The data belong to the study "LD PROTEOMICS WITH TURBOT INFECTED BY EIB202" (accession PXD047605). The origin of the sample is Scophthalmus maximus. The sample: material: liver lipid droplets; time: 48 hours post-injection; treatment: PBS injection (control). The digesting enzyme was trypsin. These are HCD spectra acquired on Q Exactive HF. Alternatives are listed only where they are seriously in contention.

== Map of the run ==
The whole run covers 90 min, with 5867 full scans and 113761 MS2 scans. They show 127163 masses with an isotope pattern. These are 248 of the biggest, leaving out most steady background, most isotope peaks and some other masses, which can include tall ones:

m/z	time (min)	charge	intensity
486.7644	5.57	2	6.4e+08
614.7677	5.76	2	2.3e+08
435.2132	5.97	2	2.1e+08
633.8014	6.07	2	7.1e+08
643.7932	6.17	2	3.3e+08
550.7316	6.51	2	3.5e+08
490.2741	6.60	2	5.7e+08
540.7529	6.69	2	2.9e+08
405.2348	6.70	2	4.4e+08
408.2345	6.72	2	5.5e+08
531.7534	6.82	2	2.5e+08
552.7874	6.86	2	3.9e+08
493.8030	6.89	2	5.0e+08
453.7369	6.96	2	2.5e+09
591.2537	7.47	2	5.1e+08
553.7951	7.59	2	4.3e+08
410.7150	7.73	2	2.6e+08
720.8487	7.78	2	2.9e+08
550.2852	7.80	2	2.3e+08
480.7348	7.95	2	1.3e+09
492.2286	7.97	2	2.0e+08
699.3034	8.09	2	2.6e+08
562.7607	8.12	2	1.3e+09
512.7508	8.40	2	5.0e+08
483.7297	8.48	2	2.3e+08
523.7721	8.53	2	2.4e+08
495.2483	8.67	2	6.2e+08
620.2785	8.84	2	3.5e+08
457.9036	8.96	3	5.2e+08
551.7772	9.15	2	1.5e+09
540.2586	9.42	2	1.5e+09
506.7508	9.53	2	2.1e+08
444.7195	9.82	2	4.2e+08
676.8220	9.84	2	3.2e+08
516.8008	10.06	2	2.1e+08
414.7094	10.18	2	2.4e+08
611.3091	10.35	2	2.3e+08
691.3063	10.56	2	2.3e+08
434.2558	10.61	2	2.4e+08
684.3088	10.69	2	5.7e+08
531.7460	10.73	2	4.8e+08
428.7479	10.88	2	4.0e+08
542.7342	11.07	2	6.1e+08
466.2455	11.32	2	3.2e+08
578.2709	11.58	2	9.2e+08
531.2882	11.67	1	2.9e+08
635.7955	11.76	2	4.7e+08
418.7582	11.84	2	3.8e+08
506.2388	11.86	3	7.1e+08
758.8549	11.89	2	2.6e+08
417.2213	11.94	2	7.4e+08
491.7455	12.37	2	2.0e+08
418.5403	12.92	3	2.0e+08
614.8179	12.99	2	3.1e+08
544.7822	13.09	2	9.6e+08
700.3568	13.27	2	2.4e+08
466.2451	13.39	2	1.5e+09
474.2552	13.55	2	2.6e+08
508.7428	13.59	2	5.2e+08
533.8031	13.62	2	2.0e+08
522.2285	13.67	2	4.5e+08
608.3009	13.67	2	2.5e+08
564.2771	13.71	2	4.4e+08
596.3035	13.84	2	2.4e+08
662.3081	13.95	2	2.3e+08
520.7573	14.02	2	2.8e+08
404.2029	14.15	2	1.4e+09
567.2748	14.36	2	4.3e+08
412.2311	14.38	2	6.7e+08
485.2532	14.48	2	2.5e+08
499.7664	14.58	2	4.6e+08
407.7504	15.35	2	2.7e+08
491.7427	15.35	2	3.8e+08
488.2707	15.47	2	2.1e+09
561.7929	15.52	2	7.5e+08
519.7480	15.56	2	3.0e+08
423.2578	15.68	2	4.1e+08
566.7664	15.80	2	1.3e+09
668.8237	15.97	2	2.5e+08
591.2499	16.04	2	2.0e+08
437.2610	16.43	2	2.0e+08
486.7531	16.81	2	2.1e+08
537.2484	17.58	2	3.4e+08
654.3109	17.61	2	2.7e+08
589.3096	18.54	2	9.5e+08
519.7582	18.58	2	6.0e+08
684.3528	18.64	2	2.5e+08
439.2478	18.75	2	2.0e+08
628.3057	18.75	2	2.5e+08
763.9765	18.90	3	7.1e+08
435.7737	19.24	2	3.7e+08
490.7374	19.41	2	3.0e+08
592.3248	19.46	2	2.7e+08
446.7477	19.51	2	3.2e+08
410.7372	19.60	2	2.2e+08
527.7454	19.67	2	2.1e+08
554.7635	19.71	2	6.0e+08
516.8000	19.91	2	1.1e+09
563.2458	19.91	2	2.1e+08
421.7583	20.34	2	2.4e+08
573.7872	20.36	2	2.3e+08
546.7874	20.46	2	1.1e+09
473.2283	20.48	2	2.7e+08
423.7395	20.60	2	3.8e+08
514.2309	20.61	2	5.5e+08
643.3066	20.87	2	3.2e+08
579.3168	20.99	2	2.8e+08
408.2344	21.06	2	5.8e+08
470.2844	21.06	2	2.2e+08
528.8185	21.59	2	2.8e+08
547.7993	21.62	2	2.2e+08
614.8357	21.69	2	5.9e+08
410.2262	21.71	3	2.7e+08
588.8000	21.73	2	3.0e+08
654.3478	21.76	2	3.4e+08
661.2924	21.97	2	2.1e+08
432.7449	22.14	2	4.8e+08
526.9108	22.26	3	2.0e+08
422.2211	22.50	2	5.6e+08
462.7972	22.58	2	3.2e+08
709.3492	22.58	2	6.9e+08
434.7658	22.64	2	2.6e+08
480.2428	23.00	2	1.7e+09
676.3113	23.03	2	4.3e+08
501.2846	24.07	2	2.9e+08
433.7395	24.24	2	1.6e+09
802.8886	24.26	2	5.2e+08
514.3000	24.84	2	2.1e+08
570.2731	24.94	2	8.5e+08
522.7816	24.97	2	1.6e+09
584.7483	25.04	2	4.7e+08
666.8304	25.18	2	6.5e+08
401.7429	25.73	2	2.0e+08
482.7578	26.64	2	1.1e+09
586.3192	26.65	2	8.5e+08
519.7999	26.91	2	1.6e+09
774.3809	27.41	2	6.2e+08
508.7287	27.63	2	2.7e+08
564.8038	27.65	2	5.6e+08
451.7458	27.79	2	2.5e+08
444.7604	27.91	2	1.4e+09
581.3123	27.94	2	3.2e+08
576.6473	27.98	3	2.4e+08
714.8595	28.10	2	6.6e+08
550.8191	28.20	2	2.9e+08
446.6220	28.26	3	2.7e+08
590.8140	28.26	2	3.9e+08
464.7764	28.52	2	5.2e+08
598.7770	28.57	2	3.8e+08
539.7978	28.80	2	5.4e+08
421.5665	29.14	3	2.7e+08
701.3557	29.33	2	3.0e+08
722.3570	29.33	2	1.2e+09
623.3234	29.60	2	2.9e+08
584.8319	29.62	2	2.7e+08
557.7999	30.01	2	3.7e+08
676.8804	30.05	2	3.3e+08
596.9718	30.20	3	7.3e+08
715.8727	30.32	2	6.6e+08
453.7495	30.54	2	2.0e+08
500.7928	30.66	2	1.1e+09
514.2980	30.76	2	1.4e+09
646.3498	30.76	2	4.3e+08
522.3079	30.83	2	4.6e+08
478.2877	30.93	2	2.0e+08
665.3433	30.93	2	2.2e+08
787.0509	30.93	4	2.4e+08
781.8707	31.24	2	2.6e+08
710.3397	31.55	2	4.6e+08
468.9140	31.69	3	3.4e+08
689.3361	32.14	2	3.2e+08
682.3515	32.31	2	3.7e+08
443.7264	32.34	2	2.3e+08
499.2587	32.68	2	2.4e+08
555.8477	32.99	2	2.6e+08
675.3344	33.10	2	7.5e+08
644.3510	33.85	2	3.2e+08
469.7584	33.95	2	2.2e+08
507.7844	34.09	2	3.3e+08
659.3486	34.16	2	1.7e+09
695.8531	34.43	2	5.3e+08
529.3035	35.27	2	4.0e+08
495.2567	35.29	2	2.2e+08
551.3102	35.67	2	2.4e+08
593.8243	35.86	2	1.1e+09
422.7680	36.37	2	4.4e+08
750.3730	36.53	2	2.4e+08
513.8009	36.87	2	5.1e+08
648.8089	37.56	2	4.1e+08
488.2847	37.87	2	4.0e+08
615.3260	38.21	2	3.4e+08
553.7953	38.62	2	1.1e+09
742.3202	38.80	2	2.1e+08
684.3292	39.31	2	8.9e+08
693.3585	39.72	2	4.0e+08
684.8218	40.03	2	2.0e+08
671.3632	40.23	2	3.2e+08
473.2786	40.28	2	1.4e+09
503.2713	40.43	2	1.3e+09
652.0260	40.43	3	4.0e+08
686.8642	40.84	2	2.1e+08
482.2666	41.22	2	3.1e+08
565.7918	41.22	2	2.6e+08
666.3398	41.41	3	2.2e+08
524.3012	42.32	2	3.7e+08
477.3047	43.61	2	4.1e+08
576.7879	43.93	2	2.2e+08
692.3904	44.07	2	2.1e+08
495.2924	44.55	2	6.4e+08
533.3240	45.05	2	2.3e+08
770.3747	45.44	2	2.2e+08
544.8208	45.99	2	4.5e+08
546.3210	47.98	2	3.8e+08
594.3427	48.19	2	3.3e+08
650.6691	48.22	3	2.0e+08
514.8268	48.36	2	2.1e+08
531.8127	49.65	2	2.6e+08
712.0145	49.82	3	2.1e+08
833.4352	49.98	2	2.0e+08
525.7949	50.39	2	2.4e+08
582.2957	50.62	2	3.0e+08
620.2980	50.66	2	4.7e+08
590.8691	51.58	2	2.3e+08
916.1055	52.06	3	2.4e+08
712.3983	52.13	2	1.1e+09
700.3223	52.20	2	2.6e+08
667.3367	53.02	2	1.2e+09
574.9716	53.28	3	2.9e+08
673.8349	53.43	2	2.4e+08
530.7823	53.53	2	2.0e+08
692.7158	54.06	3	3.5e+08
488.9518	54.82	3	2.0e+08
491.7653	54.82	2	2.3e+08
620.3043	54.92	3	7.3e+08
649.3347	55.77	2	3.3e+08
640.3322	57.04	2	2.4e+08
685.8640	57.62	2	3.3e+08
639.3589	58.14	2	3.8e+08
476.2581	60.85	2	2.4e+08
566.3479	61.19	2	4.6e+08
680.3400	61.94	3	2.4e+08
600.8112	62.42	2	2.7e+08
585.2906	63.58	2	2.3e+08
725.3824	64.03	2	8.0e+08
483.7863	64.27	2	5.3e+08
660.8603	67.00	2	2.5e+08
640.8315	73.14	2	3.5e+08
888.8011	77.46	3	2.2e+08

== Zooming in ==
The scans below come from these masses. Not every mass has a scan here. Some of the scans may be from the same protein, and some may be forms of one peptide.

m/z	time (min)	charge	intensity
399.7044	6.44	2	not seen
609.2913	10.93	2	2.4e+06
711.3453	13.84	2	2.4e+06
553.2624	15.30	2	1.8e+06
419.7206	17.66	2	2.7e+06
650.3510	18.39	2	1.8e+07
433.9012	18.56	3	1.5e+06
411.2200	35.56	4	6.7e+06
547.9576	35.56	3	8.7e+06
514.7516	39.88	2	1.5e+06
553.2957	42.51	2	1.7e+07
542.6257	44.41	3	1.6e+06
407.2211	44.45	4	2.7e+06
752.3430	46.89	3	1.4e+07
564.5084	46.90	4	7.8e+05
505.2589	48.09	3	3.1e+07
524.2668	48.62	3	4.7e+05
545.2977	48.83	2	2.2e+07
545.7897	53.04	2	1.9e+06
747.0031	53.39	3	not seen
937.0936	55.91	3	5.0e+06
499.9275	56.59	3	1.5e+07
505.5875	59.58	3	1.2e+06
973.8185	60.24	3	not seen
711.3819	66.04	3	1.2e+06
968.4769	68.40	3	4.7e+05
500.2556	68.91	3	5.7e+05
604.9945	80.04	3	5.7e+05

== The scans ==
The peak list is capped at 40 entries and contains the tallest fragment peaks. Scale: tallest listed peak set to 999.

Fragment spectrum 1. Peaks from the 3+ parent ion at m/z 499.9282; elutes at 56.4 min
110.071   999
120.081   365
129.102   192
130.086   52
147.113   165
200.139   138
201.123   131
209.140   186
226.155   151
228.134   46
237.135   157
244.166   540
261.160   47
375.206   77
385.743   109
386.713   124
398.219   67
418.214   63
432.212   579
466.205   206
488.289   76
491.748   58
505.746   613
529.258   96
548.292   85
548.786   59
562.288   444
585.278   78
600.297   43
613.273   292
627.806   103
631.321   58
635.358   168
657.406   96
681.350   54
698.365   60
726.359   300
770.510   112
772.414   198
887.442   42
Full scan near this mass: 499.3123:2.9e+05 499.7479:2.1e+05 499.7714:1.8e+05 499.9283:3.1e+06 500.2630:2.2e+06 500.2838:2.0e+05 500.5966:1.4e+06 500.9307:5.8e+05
Candidate sequences: {"HVDNFLHFLMPK": 0.99}
Labelled peaks: 110.071 Imm-H, 120.081 Imm-F, 129.102 y1-18, 130.086 y1-17, 147.113 y1, 209.140 a2, 226.155 y2-18, 237.135 b2, 244.166 y2, 261.160 int. FL, 375.206 y3, 386.713 y6^2, 398.219 int. FLH, 432.212 b7^2, 466.205 b4, 488.289 y4, 505.746 b8^2, 529.258 int. HFLM, 562.288 b9^2, 585.278 a5, 613.273 b5, 627.806 b10^2, 631.321 y10^2, 635.358 y5, 698.365 a6, 726.359 b6, 772.414 y6

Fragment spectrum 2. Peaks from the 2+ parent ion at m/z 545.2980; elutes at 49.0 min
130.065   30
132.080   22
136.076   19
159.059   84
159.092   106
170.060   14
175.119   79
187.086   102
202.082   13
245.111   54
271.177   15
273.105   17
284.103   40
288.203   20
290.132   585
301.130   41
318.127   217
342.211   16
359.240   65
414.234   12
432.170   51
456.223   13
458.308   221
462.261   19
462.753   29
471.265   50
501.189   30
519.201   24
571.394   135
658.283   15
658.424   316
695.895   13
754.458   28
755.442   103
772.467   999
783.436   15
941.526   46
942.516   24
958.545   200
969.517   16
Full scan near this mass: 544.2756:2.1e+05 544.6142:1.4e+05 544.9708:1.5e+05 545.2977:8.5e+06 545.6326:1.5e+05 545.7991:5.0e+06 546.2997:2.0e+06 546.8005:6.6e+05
Candidate sequences: {"MWNSIVALR": 0.99}
Labelled peaks: 159.092 Imm-W, 175.119 y1, 202.082 int. NS, 271.177 y2-17, 288.203 y2, 290.132 a2, 301.130 int. WN, 318.127 b2, 342.211 y3-17, 359.240 y3, 414.234 int. NSIV, 432.170 b3, 458.308 y4, 471.265 y8-17^2, 501.189 b4-18, 519.201 b4, 571.394 y5, 658.424 y6, 754.458 y7-18, 755.442 y7-17, 772.467 y7, 941.526 y8-17, 958.545 y8

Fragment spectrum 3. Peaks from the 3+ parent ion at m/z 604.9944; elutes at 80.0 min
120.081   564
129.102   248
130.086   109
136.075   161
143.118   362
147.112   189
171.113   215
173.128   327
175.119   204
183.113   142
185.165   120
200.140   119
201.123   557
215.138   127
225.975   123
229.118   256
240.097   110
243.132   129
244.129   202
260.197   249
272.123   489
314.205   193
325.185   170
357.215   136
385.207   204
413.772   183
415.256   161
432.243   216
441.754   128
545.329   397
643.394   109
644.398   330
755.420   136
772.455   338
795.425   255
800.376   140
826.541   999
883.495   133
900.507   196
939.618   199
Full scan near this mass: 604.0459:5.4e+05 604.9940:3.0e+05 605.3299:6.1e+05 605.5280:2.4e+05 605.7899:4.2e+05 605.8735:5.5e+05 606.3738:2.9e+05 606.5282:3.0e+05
Candidate sequences: {"GLEDQVSAIQQVLGDLK": 0.99}
Labelled peaks: 129.102 y1-18, 130.086 y1-17, 143.118 a2, 147.112 y1, 171.113 b2, 260.197 y2, 357.215 y3-18, 385.207 int. VLGD, 432.243 y4, 441.754 y8-18^2, 545.329 y5, 644.398 y6, 755.420 y7-17, 772.455 y7, 800.376 b8, 883.495 y8-17, 900.507 y8

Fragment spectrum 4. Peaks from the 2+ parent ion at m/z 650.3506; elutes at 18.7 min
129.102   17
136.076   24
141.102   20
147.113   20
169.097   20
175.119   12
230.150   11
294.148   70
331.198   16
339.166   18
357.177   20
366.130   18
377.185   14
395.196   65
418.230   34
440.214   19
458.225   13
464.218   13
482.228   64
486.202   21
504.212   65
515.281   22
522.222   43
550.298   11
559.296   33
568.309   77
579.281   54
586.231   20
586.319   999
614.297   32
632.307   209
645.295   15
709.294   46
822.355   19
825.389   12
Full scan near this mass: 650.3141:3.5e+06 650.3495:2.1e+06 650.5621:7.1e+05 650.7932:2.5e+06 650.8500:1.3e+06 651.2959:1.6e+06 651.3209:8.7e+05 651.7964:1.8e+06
Candidate sequences: {"LRPQDIVSEDK": 0.60}
Labelled peaks: 129.102 y1-18, 147.113 y1, 458.225 y8-18^2

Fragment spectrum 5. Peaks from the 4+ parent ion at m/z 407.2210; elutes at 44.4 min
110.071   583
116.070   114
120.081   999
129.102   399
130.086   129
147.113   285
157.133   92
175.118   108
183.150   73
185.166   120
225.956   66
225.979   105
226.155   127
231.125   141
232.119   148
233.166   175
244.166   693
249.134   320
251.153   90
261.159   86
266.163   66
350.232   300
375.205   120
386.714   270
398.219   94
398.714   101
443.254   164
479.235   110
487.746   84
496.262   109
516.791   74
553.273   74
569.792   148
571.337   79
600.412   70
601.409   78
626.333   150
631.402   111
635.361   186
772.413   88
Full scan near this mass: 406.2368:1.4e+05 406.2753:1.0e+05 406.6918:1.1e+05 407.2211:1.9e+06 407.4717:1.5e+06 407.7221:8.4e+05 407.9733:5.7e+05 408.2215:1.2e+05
Compared with scan 1, the neutral mass is about 128.09 Da heavier. Recurring here: scan 1's y1, y2, y3, y5, y6 and y6^2. Shifted by that mass, divided by the ion's charge: scan 1's b7^2 to 496.262 (b8^2 here), b8^2 to 569.792 (b9^2 here), b9^2 to 626.333 (b10^2 here).
Candidate sequences: {"KHVDNFLHFLMPK": 0.99}
Labelled peaks: 110.071 Imm-H, 120.081 Imm-F, 129.102 y1-18, 130.086 y1-17, 147.113 y1, 226.155 y2-18, 232.119 b4-17^2, 233.166 int. FL-28, 244.166 y2, 249.134 b2-17, 251.153 int. LH, 261.159 int. FL, 266.163 b2, 375.205 y3, 386.714 y6^2, 398.219 int. FLH, 443.254 y7^2, 487.746 b8-17^2, 496.262 b8^2, 516.791 y8^2, 569.792 b9^2, 626.333 b10^2, 635.361 y5, 772.413 y6

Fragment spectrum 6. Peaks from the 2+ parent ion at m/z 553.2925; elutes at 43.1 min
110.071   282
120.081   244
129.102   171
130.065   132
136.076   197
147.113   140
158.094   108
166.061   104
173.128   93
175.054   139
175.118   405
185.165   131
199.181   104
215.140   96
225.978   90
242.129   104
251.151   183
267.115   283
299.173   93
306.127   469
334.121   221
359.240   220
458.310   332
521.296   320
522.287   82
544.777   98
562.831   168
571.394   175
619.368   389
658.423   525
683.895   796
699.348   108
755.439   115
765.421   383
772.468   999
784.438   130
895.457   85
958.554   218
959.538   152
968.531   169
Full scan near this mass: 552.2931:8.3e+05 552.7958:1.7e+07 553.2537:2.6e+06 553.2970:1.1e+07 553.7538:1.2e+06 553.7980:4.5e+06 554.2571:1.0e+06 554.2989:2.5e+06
Relative to scan 2, this peptide measures about 15.99 Da heavier. Shared peaks include scan 2's y1, y3, y4, y5, y6, y7 and y8. Shifted by that mass: that scan's b2 to 334.121.
Candidate sequences: {"M(+15.99)WNSIVALR": 0.99}
Labelled peaks: 158.094 y1-17, 175.118 y1, 306.127 a2, 334.121 b2, 359.240 y3, 458.310 y4, 521.296 precursor-64^2, 544.777 precursor-17^2, 571.394 y5, 658.423 y6, 755.439 y7-17, 772.468 y7, 958.554 y8

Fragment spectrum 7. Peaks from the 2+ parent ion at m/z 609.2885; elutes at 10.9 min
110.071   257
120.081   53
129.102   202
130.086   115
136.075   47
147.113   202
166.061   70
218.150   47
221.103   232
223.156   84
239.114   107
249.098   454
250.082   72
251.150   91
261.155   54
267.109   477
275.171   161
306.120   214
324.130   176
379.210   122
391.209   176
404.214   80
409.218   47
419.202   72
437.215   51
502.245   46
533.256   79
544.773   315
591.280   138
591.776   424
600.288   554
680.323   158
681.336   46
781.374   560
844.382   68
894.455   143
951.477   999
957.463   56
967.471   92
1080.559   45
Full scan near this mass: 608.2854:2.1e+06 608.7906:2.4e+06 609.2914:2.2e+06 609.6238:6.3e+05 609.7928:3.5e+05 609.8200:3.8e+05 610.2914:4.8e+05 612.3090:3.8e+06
Candidate sequences: {"EHGITFEEGAK": 0.90}
Labelled peaks: 110.071 Imm-H, 120.081 Imm-F, 129.102 y1-18, 130.086 y1-17, 147.113 y1, 218.150 y2, 239.114 a2, 249.098 b2-18, 267.109 b2, 275.171 y3, 306.120 b3-18, 324.130 b3, 404.214 y4, 409.218 a4, 419.202 b4-18, 437.215 b4, 533.256 y5, 544.773 y10^2, 600.288 precursor-18^2, 680.323 y6, 781.374 y7, 894.455 y8, 951.477 y9
Probably mixed in: HLEETYALNK, 2+, precursor 609.31. Ions: 251.150 b2, 261.155 y2, 844.382 b7, 957.463 b8, 967.471 y8, 1080.559 y9

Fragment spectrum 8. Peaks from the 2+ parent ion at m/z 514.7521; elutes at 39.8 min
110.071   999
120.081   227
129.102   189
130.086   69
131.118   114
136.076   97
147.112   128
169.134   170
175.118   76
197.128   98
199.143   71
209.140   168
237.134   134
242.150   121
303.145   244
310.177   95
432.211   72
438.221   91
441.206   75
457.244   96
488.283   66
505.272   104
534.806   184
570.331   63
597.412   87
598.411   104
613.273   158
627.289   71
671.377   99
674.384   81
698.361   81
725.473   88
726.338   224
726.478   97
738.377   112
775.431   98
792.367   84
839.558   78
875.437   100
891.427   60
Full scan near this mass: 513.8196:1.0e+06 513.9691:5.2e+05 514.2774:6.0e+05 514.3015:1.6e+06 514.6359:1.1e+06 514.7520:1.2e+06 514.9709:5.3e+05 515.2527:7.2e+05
Relative to scan 1, the neutral mass is about 469.27 Da lighter. The peaks in common include that scan's b2, b5 and b7^2. Shifted by that mass: scan 1's y6 to 303.145 (y2 here).
Candidate sequences: {"HVDNFLHF": 0.90}
Labelled peaks: 110.071 Imm-H, 120.081 Imm-F, 209.140 a2, 237.134 b2, 303.145 y2, 432.211 b7^2, 613.273 b5, 792.367 y6, 891.427 y7

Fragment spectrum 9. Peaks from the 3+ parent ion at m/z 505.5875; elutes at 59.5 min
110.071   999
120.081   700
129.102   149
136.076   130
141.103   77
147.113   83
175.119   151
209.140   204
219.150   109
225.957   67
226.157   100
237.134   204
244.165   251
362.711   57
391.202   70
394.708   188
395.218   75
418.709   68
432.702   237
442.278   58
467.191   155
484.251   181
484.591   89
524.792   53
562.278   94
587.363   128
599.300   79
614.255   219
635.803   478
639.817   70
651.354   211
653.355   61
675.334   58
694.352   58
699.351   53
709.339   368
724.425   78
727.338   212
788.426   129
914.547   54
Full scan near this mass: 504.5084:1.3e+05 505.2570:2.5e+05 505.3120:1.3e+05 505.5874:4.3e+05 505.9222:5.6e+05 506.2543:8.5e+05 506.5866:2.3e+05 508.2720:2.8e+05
Relative to scan 1, the neutral mass is about 16.98 Da heavier. Recurring here: scan 1's b2, y1 and y2. Moved by the same mass, divided by the ion's charge: that scan's y10^2 to 639.817.
Candidate sequences: {"HVDN(+0.98)FLHFLM(+15.99)PK": 0.98}
Labelled peaks: 110.071 Imm-H, 120.081 Imm-F, 129.102 y1-18, 147.113 y1, 209.140 a2, 226.157 y2-18, 237.134 b2, 244.165 y2, 362.711 y6-64^2, 391.202 y3, 394.708 y6^2, 432.702 b7^2, 467.191 b4, 524.792 y8^2, 614.255 b5, 639.817 y10^2, 651.354 y5, 699.351 a6, 709.339 b6-18, 727.338 b6, 788.426 y6

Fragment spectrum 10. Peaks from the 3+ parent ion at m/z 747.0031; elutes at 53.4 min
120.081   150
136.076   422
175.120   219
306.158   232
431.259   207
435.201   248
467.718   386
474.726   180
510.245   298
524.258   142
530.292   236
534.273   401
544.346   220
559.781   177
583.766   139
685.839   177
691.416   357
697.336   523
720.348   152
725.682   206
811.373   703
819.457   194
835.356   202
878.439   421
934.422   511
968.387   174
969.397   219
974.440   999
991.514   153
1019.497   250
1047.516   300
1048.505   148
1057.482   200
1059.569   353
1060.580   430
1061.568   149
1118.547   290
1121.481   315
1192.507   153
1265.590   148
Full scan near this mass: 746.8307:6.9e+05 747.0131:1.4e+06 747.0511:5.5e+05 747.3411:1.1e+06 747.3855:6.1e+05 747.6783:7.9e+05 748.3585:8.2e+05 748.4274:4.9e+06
Candidate sequences: {"VPDDHAIADLAM(+15.99)YNYVEMR": 0.90}
Labelled peaks: 136.076 Imm-Y, 175.120 y1, 306.158 y2, 435.201 y3, 467.718 b9^2, 524.258 b10^2, 534.273 y4, 559.781 b11^2, 697.336 y5, 725.682 precursor-64^3, 811.373 y6, 934.422 b9, 974.440 y7, 1047.516 b10, 1057.482 y8-64, 1118.547 b11, 1121.481 y8, 1192.507 y9, 1265.590 b12

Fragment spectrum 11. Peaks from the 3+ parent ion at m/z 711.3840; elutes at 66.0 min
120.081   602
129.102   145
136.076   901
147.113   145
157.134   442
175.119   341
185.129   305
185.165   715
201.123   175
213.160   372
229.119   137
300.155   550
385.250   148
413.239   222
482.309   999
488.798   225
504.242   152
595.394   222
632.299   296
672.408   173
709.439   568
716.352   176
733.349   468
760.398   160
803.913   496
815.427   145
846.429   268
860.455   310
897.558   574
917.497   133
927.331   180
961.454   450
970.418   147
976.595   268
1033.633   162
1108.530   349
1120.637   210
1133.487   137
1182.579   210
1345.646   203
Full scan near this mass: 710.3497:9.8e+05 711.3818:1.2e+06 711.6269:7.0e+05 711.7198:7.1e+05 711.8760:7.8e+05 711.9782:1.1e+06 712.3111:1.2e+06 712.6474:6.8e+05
Candidate sequences: {"ALDLLSSDFSADPKPFAPLK": 0.90}
Labelled peaks: 120.081 Imm-F, 129.102 y1-18, 147.113 y1, 157.134 a2, 185.129 b2, 300.155 b3, 413.239 b4, 672.408 y6, 760.398 y14^2, 803.913 y15^2, 815.427 b8, 860.455 y16^2, 897.558 y8
Probably mixed in: IVSDSEVTHDVYYTISGPGINLPPIR, 4+, precursor 711.37. Ions: 175.119 y1, 213.160 b2, 482.309 y4, 595.394 y5, 709.439 y6, 976.595 y9

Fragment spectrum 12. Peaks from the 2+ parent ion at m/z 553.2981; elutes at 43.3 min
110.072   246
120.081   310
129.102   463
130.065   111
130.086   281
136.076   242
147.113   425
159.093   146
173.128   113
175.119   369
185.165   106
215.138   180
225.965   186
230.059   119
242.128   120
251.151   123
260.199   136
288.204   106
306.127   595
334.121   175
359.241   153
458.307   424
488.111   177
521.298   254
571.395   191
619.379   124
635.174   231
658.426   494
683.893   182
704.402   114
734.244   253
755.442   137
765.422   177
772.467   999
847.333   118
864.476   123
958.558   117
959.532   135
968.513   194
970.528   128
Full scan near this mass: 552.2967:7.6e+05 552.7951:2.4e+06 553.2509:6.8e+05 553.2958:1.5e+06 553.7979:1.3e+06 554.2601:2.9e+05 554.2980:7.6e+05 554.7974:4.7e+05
Same precursor as scan 6 and at about the same time. Shared peaks include that scan's b2, y1, y3, y4, y5, y6, y7 and y8.
Candidate sequences: {"M(+15.99)WNSIVALR": 0.90}
Labelled peaks: 159.093 Imm-W, 175.119 y1, 288.204 y2, 306.127 a2, 334.121 b2, 359.241 y3, 458.307 y4, 521.298 precursor-64^2, 571.395 y5, 658.426 y6, 755.442 y7-17, 772.467 y7, 958.558 y8

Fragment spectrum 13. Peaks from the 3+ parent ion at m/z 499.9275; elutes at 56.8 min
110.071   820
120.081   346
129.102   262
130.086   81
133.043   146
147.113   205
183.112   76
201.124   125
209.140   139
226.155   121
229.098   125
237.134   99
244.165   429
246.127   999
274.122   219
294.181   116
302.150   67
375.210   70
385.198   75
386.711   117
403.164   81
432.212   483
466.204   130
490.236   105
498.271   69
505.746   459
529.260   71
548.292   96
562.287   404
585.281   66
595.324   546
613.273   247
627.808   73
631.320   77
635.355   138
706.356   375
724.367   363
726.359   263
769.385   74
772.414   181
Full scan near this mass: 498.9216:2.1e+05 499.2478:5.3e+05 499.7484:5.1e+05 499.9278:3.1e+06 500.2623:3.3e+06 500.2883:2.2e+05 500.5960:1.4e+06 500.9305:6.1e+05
Same precursor as scan 1 and at about the same time. Shared peaks include that scan's b10^2, y1, y2, y3, y5, y6, y6^2 and y10^2.
Candidate sequences: {"HVDNFLHFLMPK": 0.99}
Labelled peaks: 110.071 Imm-H, 120.081 Imm-F, 129.102 y1-18, 130.086 y1-17, 147.113 y1, 209.140 a2, 226.155 y2-18, 237.134 b2, 244.165 y2, 375.210 y3, 386.711 y6^2, 432.212 b7^2, 466.204 b4, 505.746 b8^2, 529.260 int. HFLM, 562.287 b9^2, 585.281 a5, 613.273 b5, 627.808 b10^2, 631.320 y10^2, 635.355 y5, 726.359 b6, 772.414 y6

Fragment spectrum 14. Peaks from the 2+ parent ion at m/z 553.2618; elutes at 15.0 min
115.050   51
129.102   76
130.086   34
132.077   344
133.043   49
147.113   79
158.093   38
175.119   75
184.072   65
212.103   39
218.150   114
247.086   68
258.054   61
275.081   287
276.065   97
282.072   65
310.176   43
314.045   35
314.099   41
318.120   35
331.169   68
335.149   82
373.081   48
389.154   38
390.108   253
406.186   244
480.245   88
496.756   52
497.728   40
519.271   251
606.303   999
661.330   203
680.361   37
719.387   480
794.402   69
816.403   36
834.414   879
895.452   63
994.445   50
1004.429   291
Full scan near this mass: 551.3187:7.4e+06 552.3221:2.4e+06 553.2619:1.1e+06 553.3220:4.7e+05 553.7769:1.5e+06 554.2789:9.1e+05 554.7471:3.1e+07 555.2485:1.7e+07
Candidate sequences: {"EDSLPPEYR": 0.90}
Labelled peaks: 158.093 y1-17, 175.119 y1, 314.099 b3-18, 331.169 y5^2, 661.330 y5

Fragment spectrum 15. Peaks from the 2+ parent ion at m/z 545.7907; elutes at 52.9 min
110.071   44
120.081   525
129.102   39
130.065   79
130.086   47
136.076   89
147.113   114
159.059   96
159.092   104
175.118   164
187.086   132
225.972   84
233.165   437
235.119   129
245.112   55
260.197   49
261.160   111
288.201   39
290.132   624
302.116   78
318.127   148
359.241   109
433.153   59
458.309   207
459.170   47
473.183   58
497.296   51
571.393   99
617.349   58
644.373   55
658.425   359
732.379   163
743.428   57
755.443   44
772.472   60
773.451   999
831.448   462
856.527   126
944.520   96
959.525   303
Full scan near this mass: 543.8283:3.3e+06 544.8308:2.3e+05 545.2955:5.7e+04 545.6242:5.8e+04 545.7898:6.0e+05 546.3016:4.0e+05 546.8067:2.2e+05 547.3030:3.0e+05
Relative to scan 2, the neutral mass is about 0.99 Da heavier. Shared peaks include scan 2's b2, y1, y2, y3, y4, y5 and y6. Moved by the same mass: that scan's b3 to 433.153, y7 to 773.451, y8 to 959.525.
Candidate sequences: {"MWN(+0.98)SIVALR": 0.99}
Labelled peaks: 159.092 Imm-W, 175.118 y1, 288.201 y2, 290.132 a2, 302.116 int. WN(+0.98), 318.127 b2, 359.241 y3, 433.153 b3, 458.309 y4, 571.393 y5, 658.425 y6, 755.443 y7-18, 773.451 y7, 959.525 y8

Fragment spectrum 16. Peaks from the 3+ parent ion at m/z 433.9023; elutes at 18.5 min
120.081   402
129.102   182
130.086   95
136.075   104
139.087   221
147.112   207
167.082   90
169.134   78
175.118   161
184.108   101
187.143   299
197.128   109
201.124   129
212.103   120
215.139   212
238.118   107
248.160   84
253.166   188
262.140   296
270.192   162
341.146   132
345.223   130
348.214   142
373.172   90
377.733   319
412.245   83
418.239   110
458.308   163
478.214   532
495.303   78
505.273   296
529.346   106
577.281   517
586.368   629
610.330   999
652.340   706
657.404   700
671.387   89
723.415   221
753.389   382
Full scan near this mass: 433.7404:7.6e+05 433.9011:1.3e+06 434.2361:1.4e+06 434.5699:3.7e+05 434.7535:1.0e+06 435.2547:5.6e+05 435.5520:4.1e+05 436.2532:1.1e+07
Candidate sequences: {"LRPQDIVSEDK": 0.99}
Labelled peaks: 129.102 y1-18, 130.086 y1-17, 147.112 y1, 175.118 b3-18^2, 253.166 b2-17, 262.140 y2, 270.192 b2, 341.146 int. PQD, 373.172 y3-18, 478.214 y4, 495.303 b4, 577.281 y5, 610.330 b5, 723.415 b6

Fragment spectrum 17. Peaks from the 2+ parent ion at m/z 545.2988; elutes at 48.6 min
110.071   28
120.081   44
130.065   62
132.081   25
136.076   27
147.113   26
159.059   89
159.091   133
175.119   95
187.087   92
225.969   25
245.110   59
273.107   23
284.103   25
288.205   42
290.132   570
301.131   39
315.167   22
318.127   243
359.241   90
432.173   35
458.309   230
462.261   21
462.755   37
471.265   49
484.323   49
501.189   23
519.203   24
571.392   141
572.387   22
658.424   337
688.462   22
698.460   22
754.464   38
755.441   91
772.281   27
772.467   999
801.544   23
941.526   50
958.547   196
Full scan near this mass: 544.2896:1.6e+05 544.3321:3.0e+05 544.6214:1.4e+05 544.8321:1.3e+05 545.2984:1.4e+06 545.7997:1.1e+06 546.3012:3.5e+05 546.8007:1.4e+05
Same precursor as scan 2 and at about the same time. Shared peaks include scan 2's y1, y2, y3, y4, y5, y6, y7 and y8.
Candidate sequences: {"MWNSIVALR": 0.99}
Labelled peaks: 159.091 Imm-W, 175.119 y1, 288.205 y2, 290.132 a2, 301.131 int. WN, 315.167 int. NSI, 318.127 b2, 359.241 y3, 432.173 b3, 458.309 y4, 471.265 y8-17^2, 501.189 b4-18, 519.203 b4, 571.392 y5, 658.424 y6, 754.464 y7-18, 755.441 y7-17, 772.467 y7, 941.526 y8-17, 958.547 y8

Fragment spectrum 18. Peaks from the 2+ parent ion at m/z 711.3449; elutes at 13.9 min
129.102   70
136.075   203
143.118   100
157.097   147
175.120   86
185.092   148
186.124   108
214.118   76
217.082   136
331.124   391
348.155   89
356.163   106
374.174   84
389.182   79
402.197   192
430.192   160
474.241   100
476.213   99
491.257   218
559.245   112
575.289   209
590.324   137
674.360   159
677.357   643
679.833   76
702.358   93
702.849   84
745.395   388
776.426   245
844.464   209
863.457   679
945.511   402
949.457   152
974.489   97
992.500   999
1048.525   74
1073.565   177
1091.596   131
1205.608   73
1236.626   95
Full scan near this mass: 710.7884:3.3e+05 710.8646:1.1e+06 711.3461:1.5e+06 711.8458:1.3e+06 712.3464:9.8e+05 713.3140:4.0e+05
Candidate sequences: {"TDNVESVSVSTAGR": 0.99}
Labelled peaks: 175.120 y1, 186.124 int. NV-28, 214.118 int. NV, 217.082 b2, 331.124 b3, 402.197 a4, 430.192 b4, 491.257 y5, 590.324 y6, 677.357 y7, 776.426 y8, 863.457 y9, 974.489 y10-18, 992.500 y10, 1073.565 y11-18, 1205.608 y12
Probably mixed in: SPYQTVAVTGNQR, 2+, precursor 710.86. Ions: 185.092 b2, 348.155 b3, 474.241 y4, 476.213 b4, 575.289 y5, 674.360 y6, 745.395 y7, 844.464 y8, 945.511 y9, 1236.626 y11

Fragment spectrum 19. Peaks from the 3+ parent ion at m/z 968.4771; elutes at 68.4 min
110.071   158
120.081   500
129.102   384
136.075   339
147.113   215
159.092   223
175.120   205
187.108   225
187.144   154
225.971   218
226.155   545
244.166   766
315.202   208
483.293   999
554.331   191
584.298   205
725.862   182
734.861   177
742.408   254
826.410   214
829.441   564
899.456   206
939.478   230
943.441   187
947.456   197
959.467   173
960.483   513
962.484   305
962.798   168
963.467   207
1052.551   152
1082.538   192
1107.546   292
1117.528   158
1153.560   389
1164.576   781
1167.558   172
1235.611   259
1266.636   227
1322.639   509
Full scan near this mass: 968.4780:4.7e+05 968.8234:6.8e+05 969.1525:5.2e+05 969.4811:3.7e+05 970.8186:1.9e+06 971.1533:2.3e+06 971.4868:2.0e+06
Candidate sequences: {"DVPKPLSTDEALDSLSAGFMSSTAPAAPK": 0.90}
Labelled peaks: 120.081 Imm-F, 129.102 y1-18, 147.113 y1, 187.108 a2, 226.155 y2-18, 244.166 y2, 315.202 y3, 483.293 y5, 554.331 y6, 725.862 b14-18^2, 734.861 b14^2, 742.408 y8, 826.410 b16-17^2, 829.441 y9, 960.483 y10, 962.484 precursor-18^3, 962.798 precursor-17^3, 963.467 b19-18^2, 1082.538 b10, 1107.546 y11, 1153.560 b11, 1164.576 y12, 1235.611 y13, 1322.639 y14

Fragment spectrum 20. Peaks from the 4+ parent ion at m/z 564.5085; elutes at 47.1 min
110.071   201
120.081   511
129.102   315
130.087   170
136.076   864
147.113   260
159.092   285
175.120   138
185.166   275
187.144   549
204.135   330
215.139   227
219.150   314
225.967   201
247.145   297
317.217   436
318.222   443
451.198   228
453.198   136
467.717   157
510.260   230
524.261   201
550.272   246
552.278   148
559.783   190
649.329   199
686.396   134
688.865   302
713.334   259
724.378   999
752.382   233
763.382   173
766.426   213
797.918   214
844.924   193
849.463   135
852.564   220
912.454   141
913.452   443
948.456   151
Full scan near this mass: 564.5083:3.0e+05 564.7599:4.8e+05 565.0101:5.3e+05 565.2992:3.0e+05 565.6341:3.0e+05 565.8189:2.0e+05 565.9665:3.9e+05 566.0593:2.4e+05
Against scan 10, the neutral mass is about 16.02 Da heavier. Recurring here: that scan's b9^2, b10^2, b11^2 and y1.
Candidate sequences: {"VPDDHAIADLAM(+15.99)YNYVEM(+15.99)R": 0.90}
Labelled peaks: 110.071 Imm-H, 136.076 Imm-Y, 175.120 y1, 451.198 y3, 467.717 b9^2, 524.261 b10^2, 550.272 y4, 559.783 b11^2, 649.329 y5-64, 713.334 y5, 763.382 y6-64

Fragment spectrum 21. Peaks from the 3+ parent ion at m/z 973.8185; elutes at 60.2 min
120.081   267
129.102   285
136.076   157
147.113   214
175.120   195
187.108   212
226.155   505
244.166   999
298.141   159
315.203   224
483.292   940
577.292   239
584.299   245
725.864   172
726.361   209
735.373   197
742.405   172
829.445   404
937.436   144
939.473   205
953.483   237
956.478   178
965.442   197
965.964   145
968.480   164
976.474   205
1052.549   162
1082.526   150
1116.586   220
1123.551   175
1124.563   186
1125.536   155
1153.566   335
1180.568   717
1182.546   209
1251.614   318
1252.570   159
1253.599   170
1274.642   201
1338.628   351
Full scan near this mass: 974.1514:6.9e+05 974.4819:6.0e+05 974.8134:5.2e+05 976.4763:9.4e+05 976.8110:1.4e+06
Against scan 19, the neutral mass is about 16.02 Da heavier. The peaks in common include that scan's b10, b11, y1, y2, y3, y5, y8 and y9. Moved by the same mass: that scan's y11 to 1123.551, y13 to 1251.614.
Candidate sequences: {"DVPKPLSTDEALDSLSAGFM(+15.99)SSTAPAAPK": 0.99}
Labelled peaks: 120.081 Imm-F, 129.102 y1-18, 147.113 y1, 187.108 a2, 226.155 y2-18, 244.166 y2, 315.203 y3, 483.292 y5, 577.292 b11^2, 725.864 b14-18^2, 726.361 y15^2, 742.405 y8, 829.445 y9, 953.483 b9, 976.474 y10, 1082.526 b10, 1123.551 y11, 1124.563 y11 isotope, 1153.566 b11, 1180.568 y12, 1251.614 y13, 1274.642 y14-64, 1338.628 y14

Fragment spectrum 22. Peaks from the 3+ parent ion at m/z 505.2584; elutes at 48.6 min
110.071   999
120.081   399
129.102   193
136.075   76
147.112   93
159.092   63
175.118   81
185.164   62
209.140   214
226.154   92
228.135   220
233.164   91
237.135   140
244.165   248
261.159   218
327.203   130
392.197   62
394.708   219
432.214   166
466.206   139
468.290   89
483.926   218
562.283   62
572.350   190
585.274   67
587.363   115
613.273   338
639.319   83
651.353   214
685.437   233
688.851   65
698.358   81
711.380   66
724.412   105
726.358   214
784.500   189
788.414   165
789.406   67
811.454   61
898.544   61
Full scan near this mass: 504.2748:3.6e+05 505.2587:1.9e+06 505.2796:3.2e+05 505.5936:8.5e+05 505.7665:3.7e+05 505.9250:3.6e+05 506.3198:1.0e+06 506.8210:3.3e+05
Relative to scan 9, this peptide measures about 0.99 Da lighter. Shared peaks include scan 9's b2, y1, y2, y5, y6 and y6^2. Moved by the same mass, divided by the ion's charge: scan 9's b4 to 466.206, b5 to 613.273, b6 to 726.358, b7^2 to 432.214, y10^2 to 639.319.
Candidate sequences: {"HVDNFLHFLM(+15.99)PK": 0.99}
Labelled peaks: 110.071 Imm-H, 120.081 Imm-F, 129.102 y1-18, 147.112 y1, 209.140 a2, 226.154 y2-18, 233.164 int. FL-28, 237.135 b2, 244.165 y2, 261.159 int. FL, 327.203 y3-64, 394.708 y6^2, 432.214 b7^2, 466.206 b4, 483.926 precursor-64^3, 562.283 b9^2, 585.274 a5, 613.273 b5, 639.319 y10^2, 651.353 y5, 688.851 y11^2, 698.358 a6, 724.412 y6-64, 726.358 b6, 788.414 y6

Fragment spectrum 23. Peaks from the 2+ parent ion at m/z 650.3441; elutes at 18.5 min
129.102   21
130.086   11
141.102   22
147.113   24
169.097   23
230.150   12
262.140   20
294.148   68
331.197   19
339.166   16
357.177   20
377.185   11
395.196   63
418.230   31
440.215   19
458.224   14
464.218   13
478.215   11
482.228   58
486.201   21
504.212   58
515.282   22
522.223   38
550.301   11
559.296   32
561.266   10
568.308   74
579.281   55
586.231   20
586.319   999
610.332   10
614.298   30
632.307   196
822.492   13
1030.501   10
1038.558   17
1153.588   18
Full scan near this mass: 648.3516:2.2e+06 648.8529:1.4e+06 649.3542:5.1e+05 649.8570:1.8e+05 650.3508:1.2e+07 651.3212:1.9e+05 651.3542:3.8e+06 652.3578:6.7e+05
Same neutral mass as scan 16, at another charge and at about the same time. Recurring here: that scan's b5, y1, y2 and y4.
Candidate sequences: {"LRPQDIVSEDK": 0.90}
Labelled peaks: 129.102 y1-18, 130.086 y1-17, 147.113 y1, 262.140 y2, 458.224 y8-18^2, 478.215 y4, 610.332 b5, 822.492 b7, 1030.501 y9, 1038.558 b9, 1153.588 b10

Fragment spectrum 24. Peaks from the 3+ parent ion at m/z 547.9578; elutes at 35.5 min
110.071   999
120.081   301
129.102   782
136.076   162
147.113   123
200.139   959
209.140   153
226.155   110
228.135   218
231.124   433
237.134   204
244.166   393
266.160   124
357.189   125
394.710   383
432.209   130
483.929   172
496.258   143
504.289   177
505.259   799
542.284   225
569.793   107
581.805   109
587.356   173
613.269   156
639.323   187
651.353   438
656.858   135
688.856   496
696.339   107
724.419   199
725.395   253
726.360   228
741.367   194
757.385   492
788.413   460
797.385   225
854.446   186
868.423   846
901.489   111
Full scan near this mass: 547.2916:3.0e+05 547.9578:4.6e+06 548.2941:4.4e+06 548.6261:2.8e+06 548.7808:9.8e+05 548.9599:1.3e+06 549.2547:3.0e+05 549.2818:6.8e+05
Compared with scan 5, the neutral mass is about 16.00 Da heavier. Shared peaks include that scan's b2, b8^2, b9^2, y1 and y2. Shifted by that mass, divided by the ion's charge: scan 5's y5 to 651.353, y6 to 788.413, y6^2 to 394.710.
Candidate sequences: {"KHVDNFLHFLM(+15.99)PK": 0.99}
Labelled peaks: 110.071 Imm-H, 120.081 Imm-F, 129.102 y1-18, 147.113 y1, 209.140 int. HV-28, 226.155 y2-18, 237.134 int. HV, 244.166 y2, 266.160 b2, 394.710 y6^2, 496.258 b8^2, 504.289 y4, 505.259 y12^3, 542.284 precursor-17^3, 569.793 b9^2, 581.805 y9^2, 587.356 y5-64, 639.323 y10^2, 651.353 y5, 656.858 y11-64^2, 688.856 y11^2, 724.419 y6-64, 741.367 b6, 757.385 y12^2, 788.413 y6, 854.446 b7, 901.489 y7

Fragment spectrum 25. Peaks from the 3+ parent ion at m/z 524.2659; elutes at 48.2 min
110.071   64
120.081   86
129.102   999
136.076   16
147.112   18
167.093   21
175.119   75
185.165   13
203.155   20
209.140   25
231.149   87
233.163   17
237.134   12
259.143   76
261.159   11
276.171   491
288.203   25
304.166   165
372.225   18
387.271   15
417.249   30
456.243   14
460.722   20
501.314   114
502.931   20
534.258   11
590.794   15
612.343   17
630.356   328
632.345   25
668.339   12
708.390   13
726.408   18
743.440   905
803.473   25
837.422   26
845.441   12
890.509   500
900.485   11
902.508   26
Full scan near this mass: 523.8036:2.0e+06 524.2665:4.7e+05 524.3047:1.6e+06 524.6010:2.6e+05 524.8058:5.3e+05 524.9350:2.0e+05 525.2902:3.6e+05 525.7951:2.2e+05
Candidate sequences: {"HVDNFLH(+57.02)FLM(+15.99)PK": 0.40}
Labelled peaks: 110.071 Imm-H, 120.081 Imm-F, 129.102 y1-18, 147.112 y1, 209.140 a2, 237.134 b2, 460.722 b7^2, 502.931 precursor-64^3, 534.258 b8^2, 590.794 b9^2, 845.441 y6

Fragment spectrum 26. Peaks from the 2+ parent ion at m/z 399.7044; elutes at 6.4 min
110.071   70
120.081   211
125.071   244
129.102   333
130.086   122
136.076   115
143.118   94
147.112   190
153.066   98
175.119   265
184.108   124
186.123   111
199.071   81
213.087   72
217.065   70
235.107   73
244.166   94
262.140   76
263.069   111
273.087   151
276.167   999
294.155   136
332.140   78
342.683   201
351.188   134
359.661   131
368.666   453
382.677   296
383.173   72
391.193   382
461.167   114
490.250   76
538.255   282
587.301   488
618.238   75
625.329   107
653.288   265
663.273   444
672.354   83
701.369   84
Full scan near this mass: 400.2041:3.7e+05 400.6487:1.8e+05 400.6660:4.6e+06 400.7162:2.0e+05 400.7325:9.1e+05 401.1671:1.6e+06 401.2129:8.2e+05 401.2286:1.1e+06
Candidate sequences: {"NPPDIDK": 0.95}
Labelled peaks: 129.102 y1-18, 130.086 y1-17, 147.112 y1, 184.108 a2, 262.140 y2, 294.155 y5^2, 342.683 y6^2, 391.193 precursor-17^2, 490.250 y4, 587.301 y5

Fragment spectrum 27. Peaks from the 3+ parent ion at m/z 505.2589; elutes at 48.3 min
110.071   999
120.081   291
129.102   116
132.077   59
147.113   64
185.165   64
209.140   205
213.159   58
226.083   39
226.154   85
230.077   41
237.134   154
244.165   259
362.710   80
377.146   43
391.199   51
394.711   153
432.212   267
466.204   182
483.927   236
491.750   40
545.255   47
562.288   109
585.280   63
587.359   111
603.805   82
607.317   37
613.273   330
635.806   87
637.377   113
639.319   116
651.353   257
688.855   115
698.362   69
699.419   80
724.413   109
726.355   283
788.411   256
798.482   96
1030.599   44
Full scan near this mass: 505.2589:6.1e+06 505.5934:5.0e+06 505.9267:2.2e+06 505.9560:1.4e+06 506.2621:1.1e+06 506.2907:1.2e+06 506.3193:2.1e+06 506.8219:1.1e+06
The same precursor as scan 22 and at about the same time. Recurring here: scan 22's b9^2, y1, y2, y5, y6, y6^2, y10^2 and y11^2.
Candidate sequences: {"HVDNFLHFLM(+15.99)PK": 0.99}
Labelled peaks: 110.071 Imm-H, 120.081 Imm-F, 129.102 y1-18, 147.113 y1, 209.140 a2, 226.154 y2-18, 230.077 int. DN, 237.134 b2, 244.165 y2, 362.710 y6-64^2, 377.146 int. DNF, 391.199 y3, 394.711 y6^2, 432.212 b7^2, 466.204 b4, 483.927 precursor-64^3, 545.255 int. HFLM(+15.99), 562.288 b9^2, 585.280 a5, 613.273 b5, 635.806 b10^2, 639.319 y10^2, 651.353 y5, 688.855 y11^2, 698.362 a6, 724.413 y6-64, 726.355 b6, 788.411 y6

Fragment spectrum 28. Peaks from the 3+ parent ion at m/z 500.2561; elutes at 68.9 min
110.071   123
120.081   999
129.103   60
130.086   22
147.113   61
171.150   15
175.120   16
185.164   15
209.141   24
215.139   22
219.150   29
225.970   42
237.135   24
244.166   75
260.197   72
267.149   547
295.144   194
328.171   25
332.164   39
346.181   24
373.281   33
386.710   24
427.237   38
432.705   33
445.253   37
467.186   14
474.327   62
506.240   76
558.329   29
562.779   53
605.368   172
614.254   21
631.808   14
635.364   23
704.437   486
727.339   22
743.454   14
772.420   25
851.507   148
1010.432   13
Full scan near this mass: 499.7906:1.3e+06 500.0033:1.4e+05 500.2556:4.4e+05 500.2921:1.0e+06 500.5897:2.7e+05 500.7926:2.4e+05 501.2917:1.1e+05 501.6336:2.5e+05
Relative to scan 1, this peptide measures about 0.98 Da heavier. Recurring here: that scan's b2, y1, y2, y5, y6 and y6^2. Moved by the same mass, divided by the ion's charge: scan 1's b4 to 467.186, b5 to 614.254, b6 to 727.339, b7^2 to 432.705, b8^2 to 506.240.
Candidate sequences: {"HVDN(+0.98)FLHFLMPK": 0.95}
Labelled peaks: 110.071 Imm-H, 120.081 Imm-F, 129.103 y1-18, 130.086 y1-17, 147.113 y1, 209.141 a2, 237.135 b2, 244.166 y2, 386.710 y6^2, 432.705 b7^2, 467.186 b4, 506.240 b8^2, 562.779 b9^2, 614.254 b5, 631.808 y10^2, 635.364 y5, 727.339 b6, 772.420 y6

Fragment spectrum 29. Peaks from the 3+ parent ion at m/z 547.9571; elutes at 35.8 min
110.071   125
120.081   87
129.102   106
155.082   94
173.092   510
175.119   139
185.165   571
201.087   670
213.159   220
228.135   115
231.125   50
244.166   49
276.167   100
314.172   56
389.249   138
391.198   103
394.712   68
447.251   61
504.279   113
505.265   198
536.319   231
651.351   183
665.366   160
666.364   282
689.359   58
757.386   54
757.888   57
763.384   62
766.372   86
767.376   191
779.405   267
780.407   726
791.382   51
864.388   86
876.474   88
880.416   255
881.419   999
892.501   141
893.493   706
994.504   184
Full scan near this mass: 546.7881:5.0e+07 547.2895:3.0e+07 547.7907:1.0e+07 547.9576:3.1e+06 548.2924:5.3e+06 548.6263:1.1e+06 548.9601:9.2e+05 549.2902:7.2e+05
Same precursor as scan 24 and at about the same time. The peaks in common include scan 24's y2, y4, y5, y6^2 and y12^2.
Candidate sequences: {"KHVDNFLHFLM(+15.99)PK": 0.90}
Labelled peaks: 110.071 Imm-H, 120.081 Imm-F, 129.102 y1-18, 244.166 y2, 391.198 y3, 394.712 y6^2, 504.279 y4, 651.351 y5, 757.386 y12^2, 757.888 y12^2 isotope
Probably mixed in: AELNEFLTR, 2+, precursor 546.79. Ions: 175.119 y1, 201.087 b2, 276.167 y2, 314.172 b3, 389.249 y3, 536.319 y4, 665.366 y5, 779.405 y6

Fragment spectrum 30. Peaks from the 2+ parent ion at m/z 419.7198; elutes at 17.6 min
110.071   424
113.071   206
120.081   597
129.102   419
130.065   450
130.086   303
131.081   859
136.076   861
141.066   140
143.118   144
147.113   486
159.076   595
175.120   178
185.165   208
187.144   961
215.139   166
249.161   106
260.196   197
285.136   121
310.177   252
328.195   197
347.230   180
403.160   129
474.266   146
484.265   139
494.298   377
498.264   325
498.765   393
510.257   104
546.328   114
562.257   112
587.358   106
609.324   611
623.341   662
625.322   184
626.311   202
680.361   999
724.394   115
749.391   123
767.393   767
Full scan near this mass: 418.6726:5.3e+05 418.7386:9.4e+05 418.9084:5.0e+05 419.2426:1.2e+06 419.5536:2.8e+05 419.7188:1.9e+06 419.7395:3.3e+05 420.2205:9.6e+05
Candidate sequences: {"ASADFSLK": 0.99}
Labelled peaks: 120.081 Imm-F, 129.102 y1-18, 130.086 y1-17, 131.081 a2, 141.066 b2-18, 147.113 y1, 159.076 b2, 260.196 y2, 347.230 y3, 494.298 y4, 609.324 y5, 680.361 y6, 767.393 y7

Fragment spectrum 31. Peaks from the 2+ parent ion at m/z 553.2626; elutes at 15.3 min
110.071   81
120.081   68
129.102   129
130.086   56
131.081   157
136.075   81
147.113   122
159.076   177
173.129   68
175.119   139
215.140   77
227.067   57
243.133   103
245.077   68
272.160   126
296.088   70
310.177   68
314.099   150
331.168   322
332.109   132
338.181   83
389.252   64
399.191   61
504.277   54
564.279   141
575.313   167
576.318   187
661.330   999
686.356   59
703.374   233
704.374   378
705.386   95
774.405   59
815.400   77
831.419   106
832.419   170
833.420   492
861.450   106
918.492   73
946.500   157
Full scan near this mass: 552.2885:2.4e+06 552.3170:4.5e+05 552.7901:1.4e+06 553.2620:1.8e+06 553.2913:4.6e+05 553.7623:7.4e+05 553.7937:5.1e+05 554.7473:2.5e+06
Same precursor as scan 14 and at about the same time. Shared peaks include that scan's y1, y5 and y5^2.
Candidate sequences: {"EDSLPPEYR": 0.99}
Labelled peaks: 136.075 Imm-Y, 175.119 y1, 227.067 b2-18, 245.077 b2, 314.099 b3-18, 331.168 y5^2, 332.109 b3, 338.181 y2, 564.279 y4, 661.330 y5, 774.405 y6, 861.450 y7

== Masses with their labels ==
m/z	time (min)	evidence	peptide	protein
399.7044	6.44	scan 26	NPPDIDK	KMO
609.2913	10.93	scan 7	EHGITFEEGAK	Calpastatin (A0A8D3ACS7)
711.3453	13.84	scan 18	TDNVESVSVSTAGR	Calpastatin (A0A8D3ACS7)
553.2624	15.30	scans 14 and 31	EDSLPPEYR	Calpastatin (A0A8D3ACS7)
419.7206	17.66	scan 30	ASADFSLK	Calpastatin (A0A8D3ACS7)
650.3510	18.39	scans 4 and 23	LRPQDIVSEDK	Calpastatin (A0A8D3ACS7)
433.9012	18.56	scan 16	LRPQDIVSEDK	Calpastatin (A0A8D3ACS7)
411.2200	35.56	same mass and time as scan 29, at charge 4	KHVDNFLHFLM(+15.99)PK	KMO
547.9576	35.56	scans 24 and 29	KHVDNFLHFLM(+15.99)PK	KMO
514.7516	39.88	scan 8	HVDNFLHF	KMO
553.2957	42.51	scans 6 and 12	M(+15.99)WNSIVALR	KMO
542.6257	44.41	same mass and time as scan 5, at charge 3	KHVDNFLHFLMPK	KMO
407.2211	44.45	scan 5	KHVDNFLHFLMPK	KMO
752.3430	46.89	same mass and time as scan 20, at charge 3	VPDDHAIADLAM(+15.99)YNYVEM(+15.99)R	KMO
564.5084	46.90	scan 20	VPDDHAIADLAM(+15.99)YNYVEM(+15.99)R	KMO
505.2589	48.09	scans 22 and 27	HVDNFLHFLM(+15.99)PK	KMO
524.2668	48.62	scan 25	HVDNFLH(+57.02)FLM(+15.99)PK (only a guess)	KMO, if the peptide is right
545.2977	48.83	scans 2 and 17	MWNSIVALR	KMO
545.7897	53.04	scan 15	MWN(+0.98)SIVALR	KMO
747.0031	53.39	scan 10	VPDDHAIADLAM(+15.99)YNYVEMR	KMO
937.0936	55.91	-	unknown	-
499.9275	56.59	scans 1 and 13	HVDNFLHFLMPK	KMO
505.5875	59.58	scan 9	HVDN(+0.98)FLHFLM(+15.99)PK	KMO
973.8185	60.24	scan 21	DVPKPLSTDEALDSLSAGFM(+15.99)SSTAPAAPK	Calpastatin (A0A8D3ACS7)
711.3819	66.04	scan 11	ALDLLSSDFSADPKPFAPLK	a variant or close relative of Calpastatin (A0A8D3ACS7)
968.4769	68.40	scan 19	DVPKPLSTDEALDSLSAGFMSSTAPAAPK	Calpastatin (A0A8D3ACS7)
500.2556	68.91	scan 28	HVDN(+0.98)FLHFLMPK	KMO
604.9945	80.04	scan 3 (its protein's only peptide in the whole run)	GLEDQVSAIQQVLGDLK	Prefoldin subunit 4 (A0A6A4SL43) (rests on one peptide)

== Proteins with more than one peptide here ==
- Scans 1, 2, 5, 6, 8, 9, 10, 12, 13, 15, 17, 20, 22, 24, 26, 27, 28 and 29: 6 peptides of Kynurenine 3-monooxygenase (KMO, A0A2U9CD29). These scans cover residues 353-371, 383-395, 447-453 and 461-469 of its 471 residues. Scan 25 may belong here too.
- Scans 7, 11, 14, 16, 18, 19, 21, 23, 30 and 31: 7 peptides of Calpastatin (A0A8D3ACS7) or of its close relatives. Scan 4 may belong here too.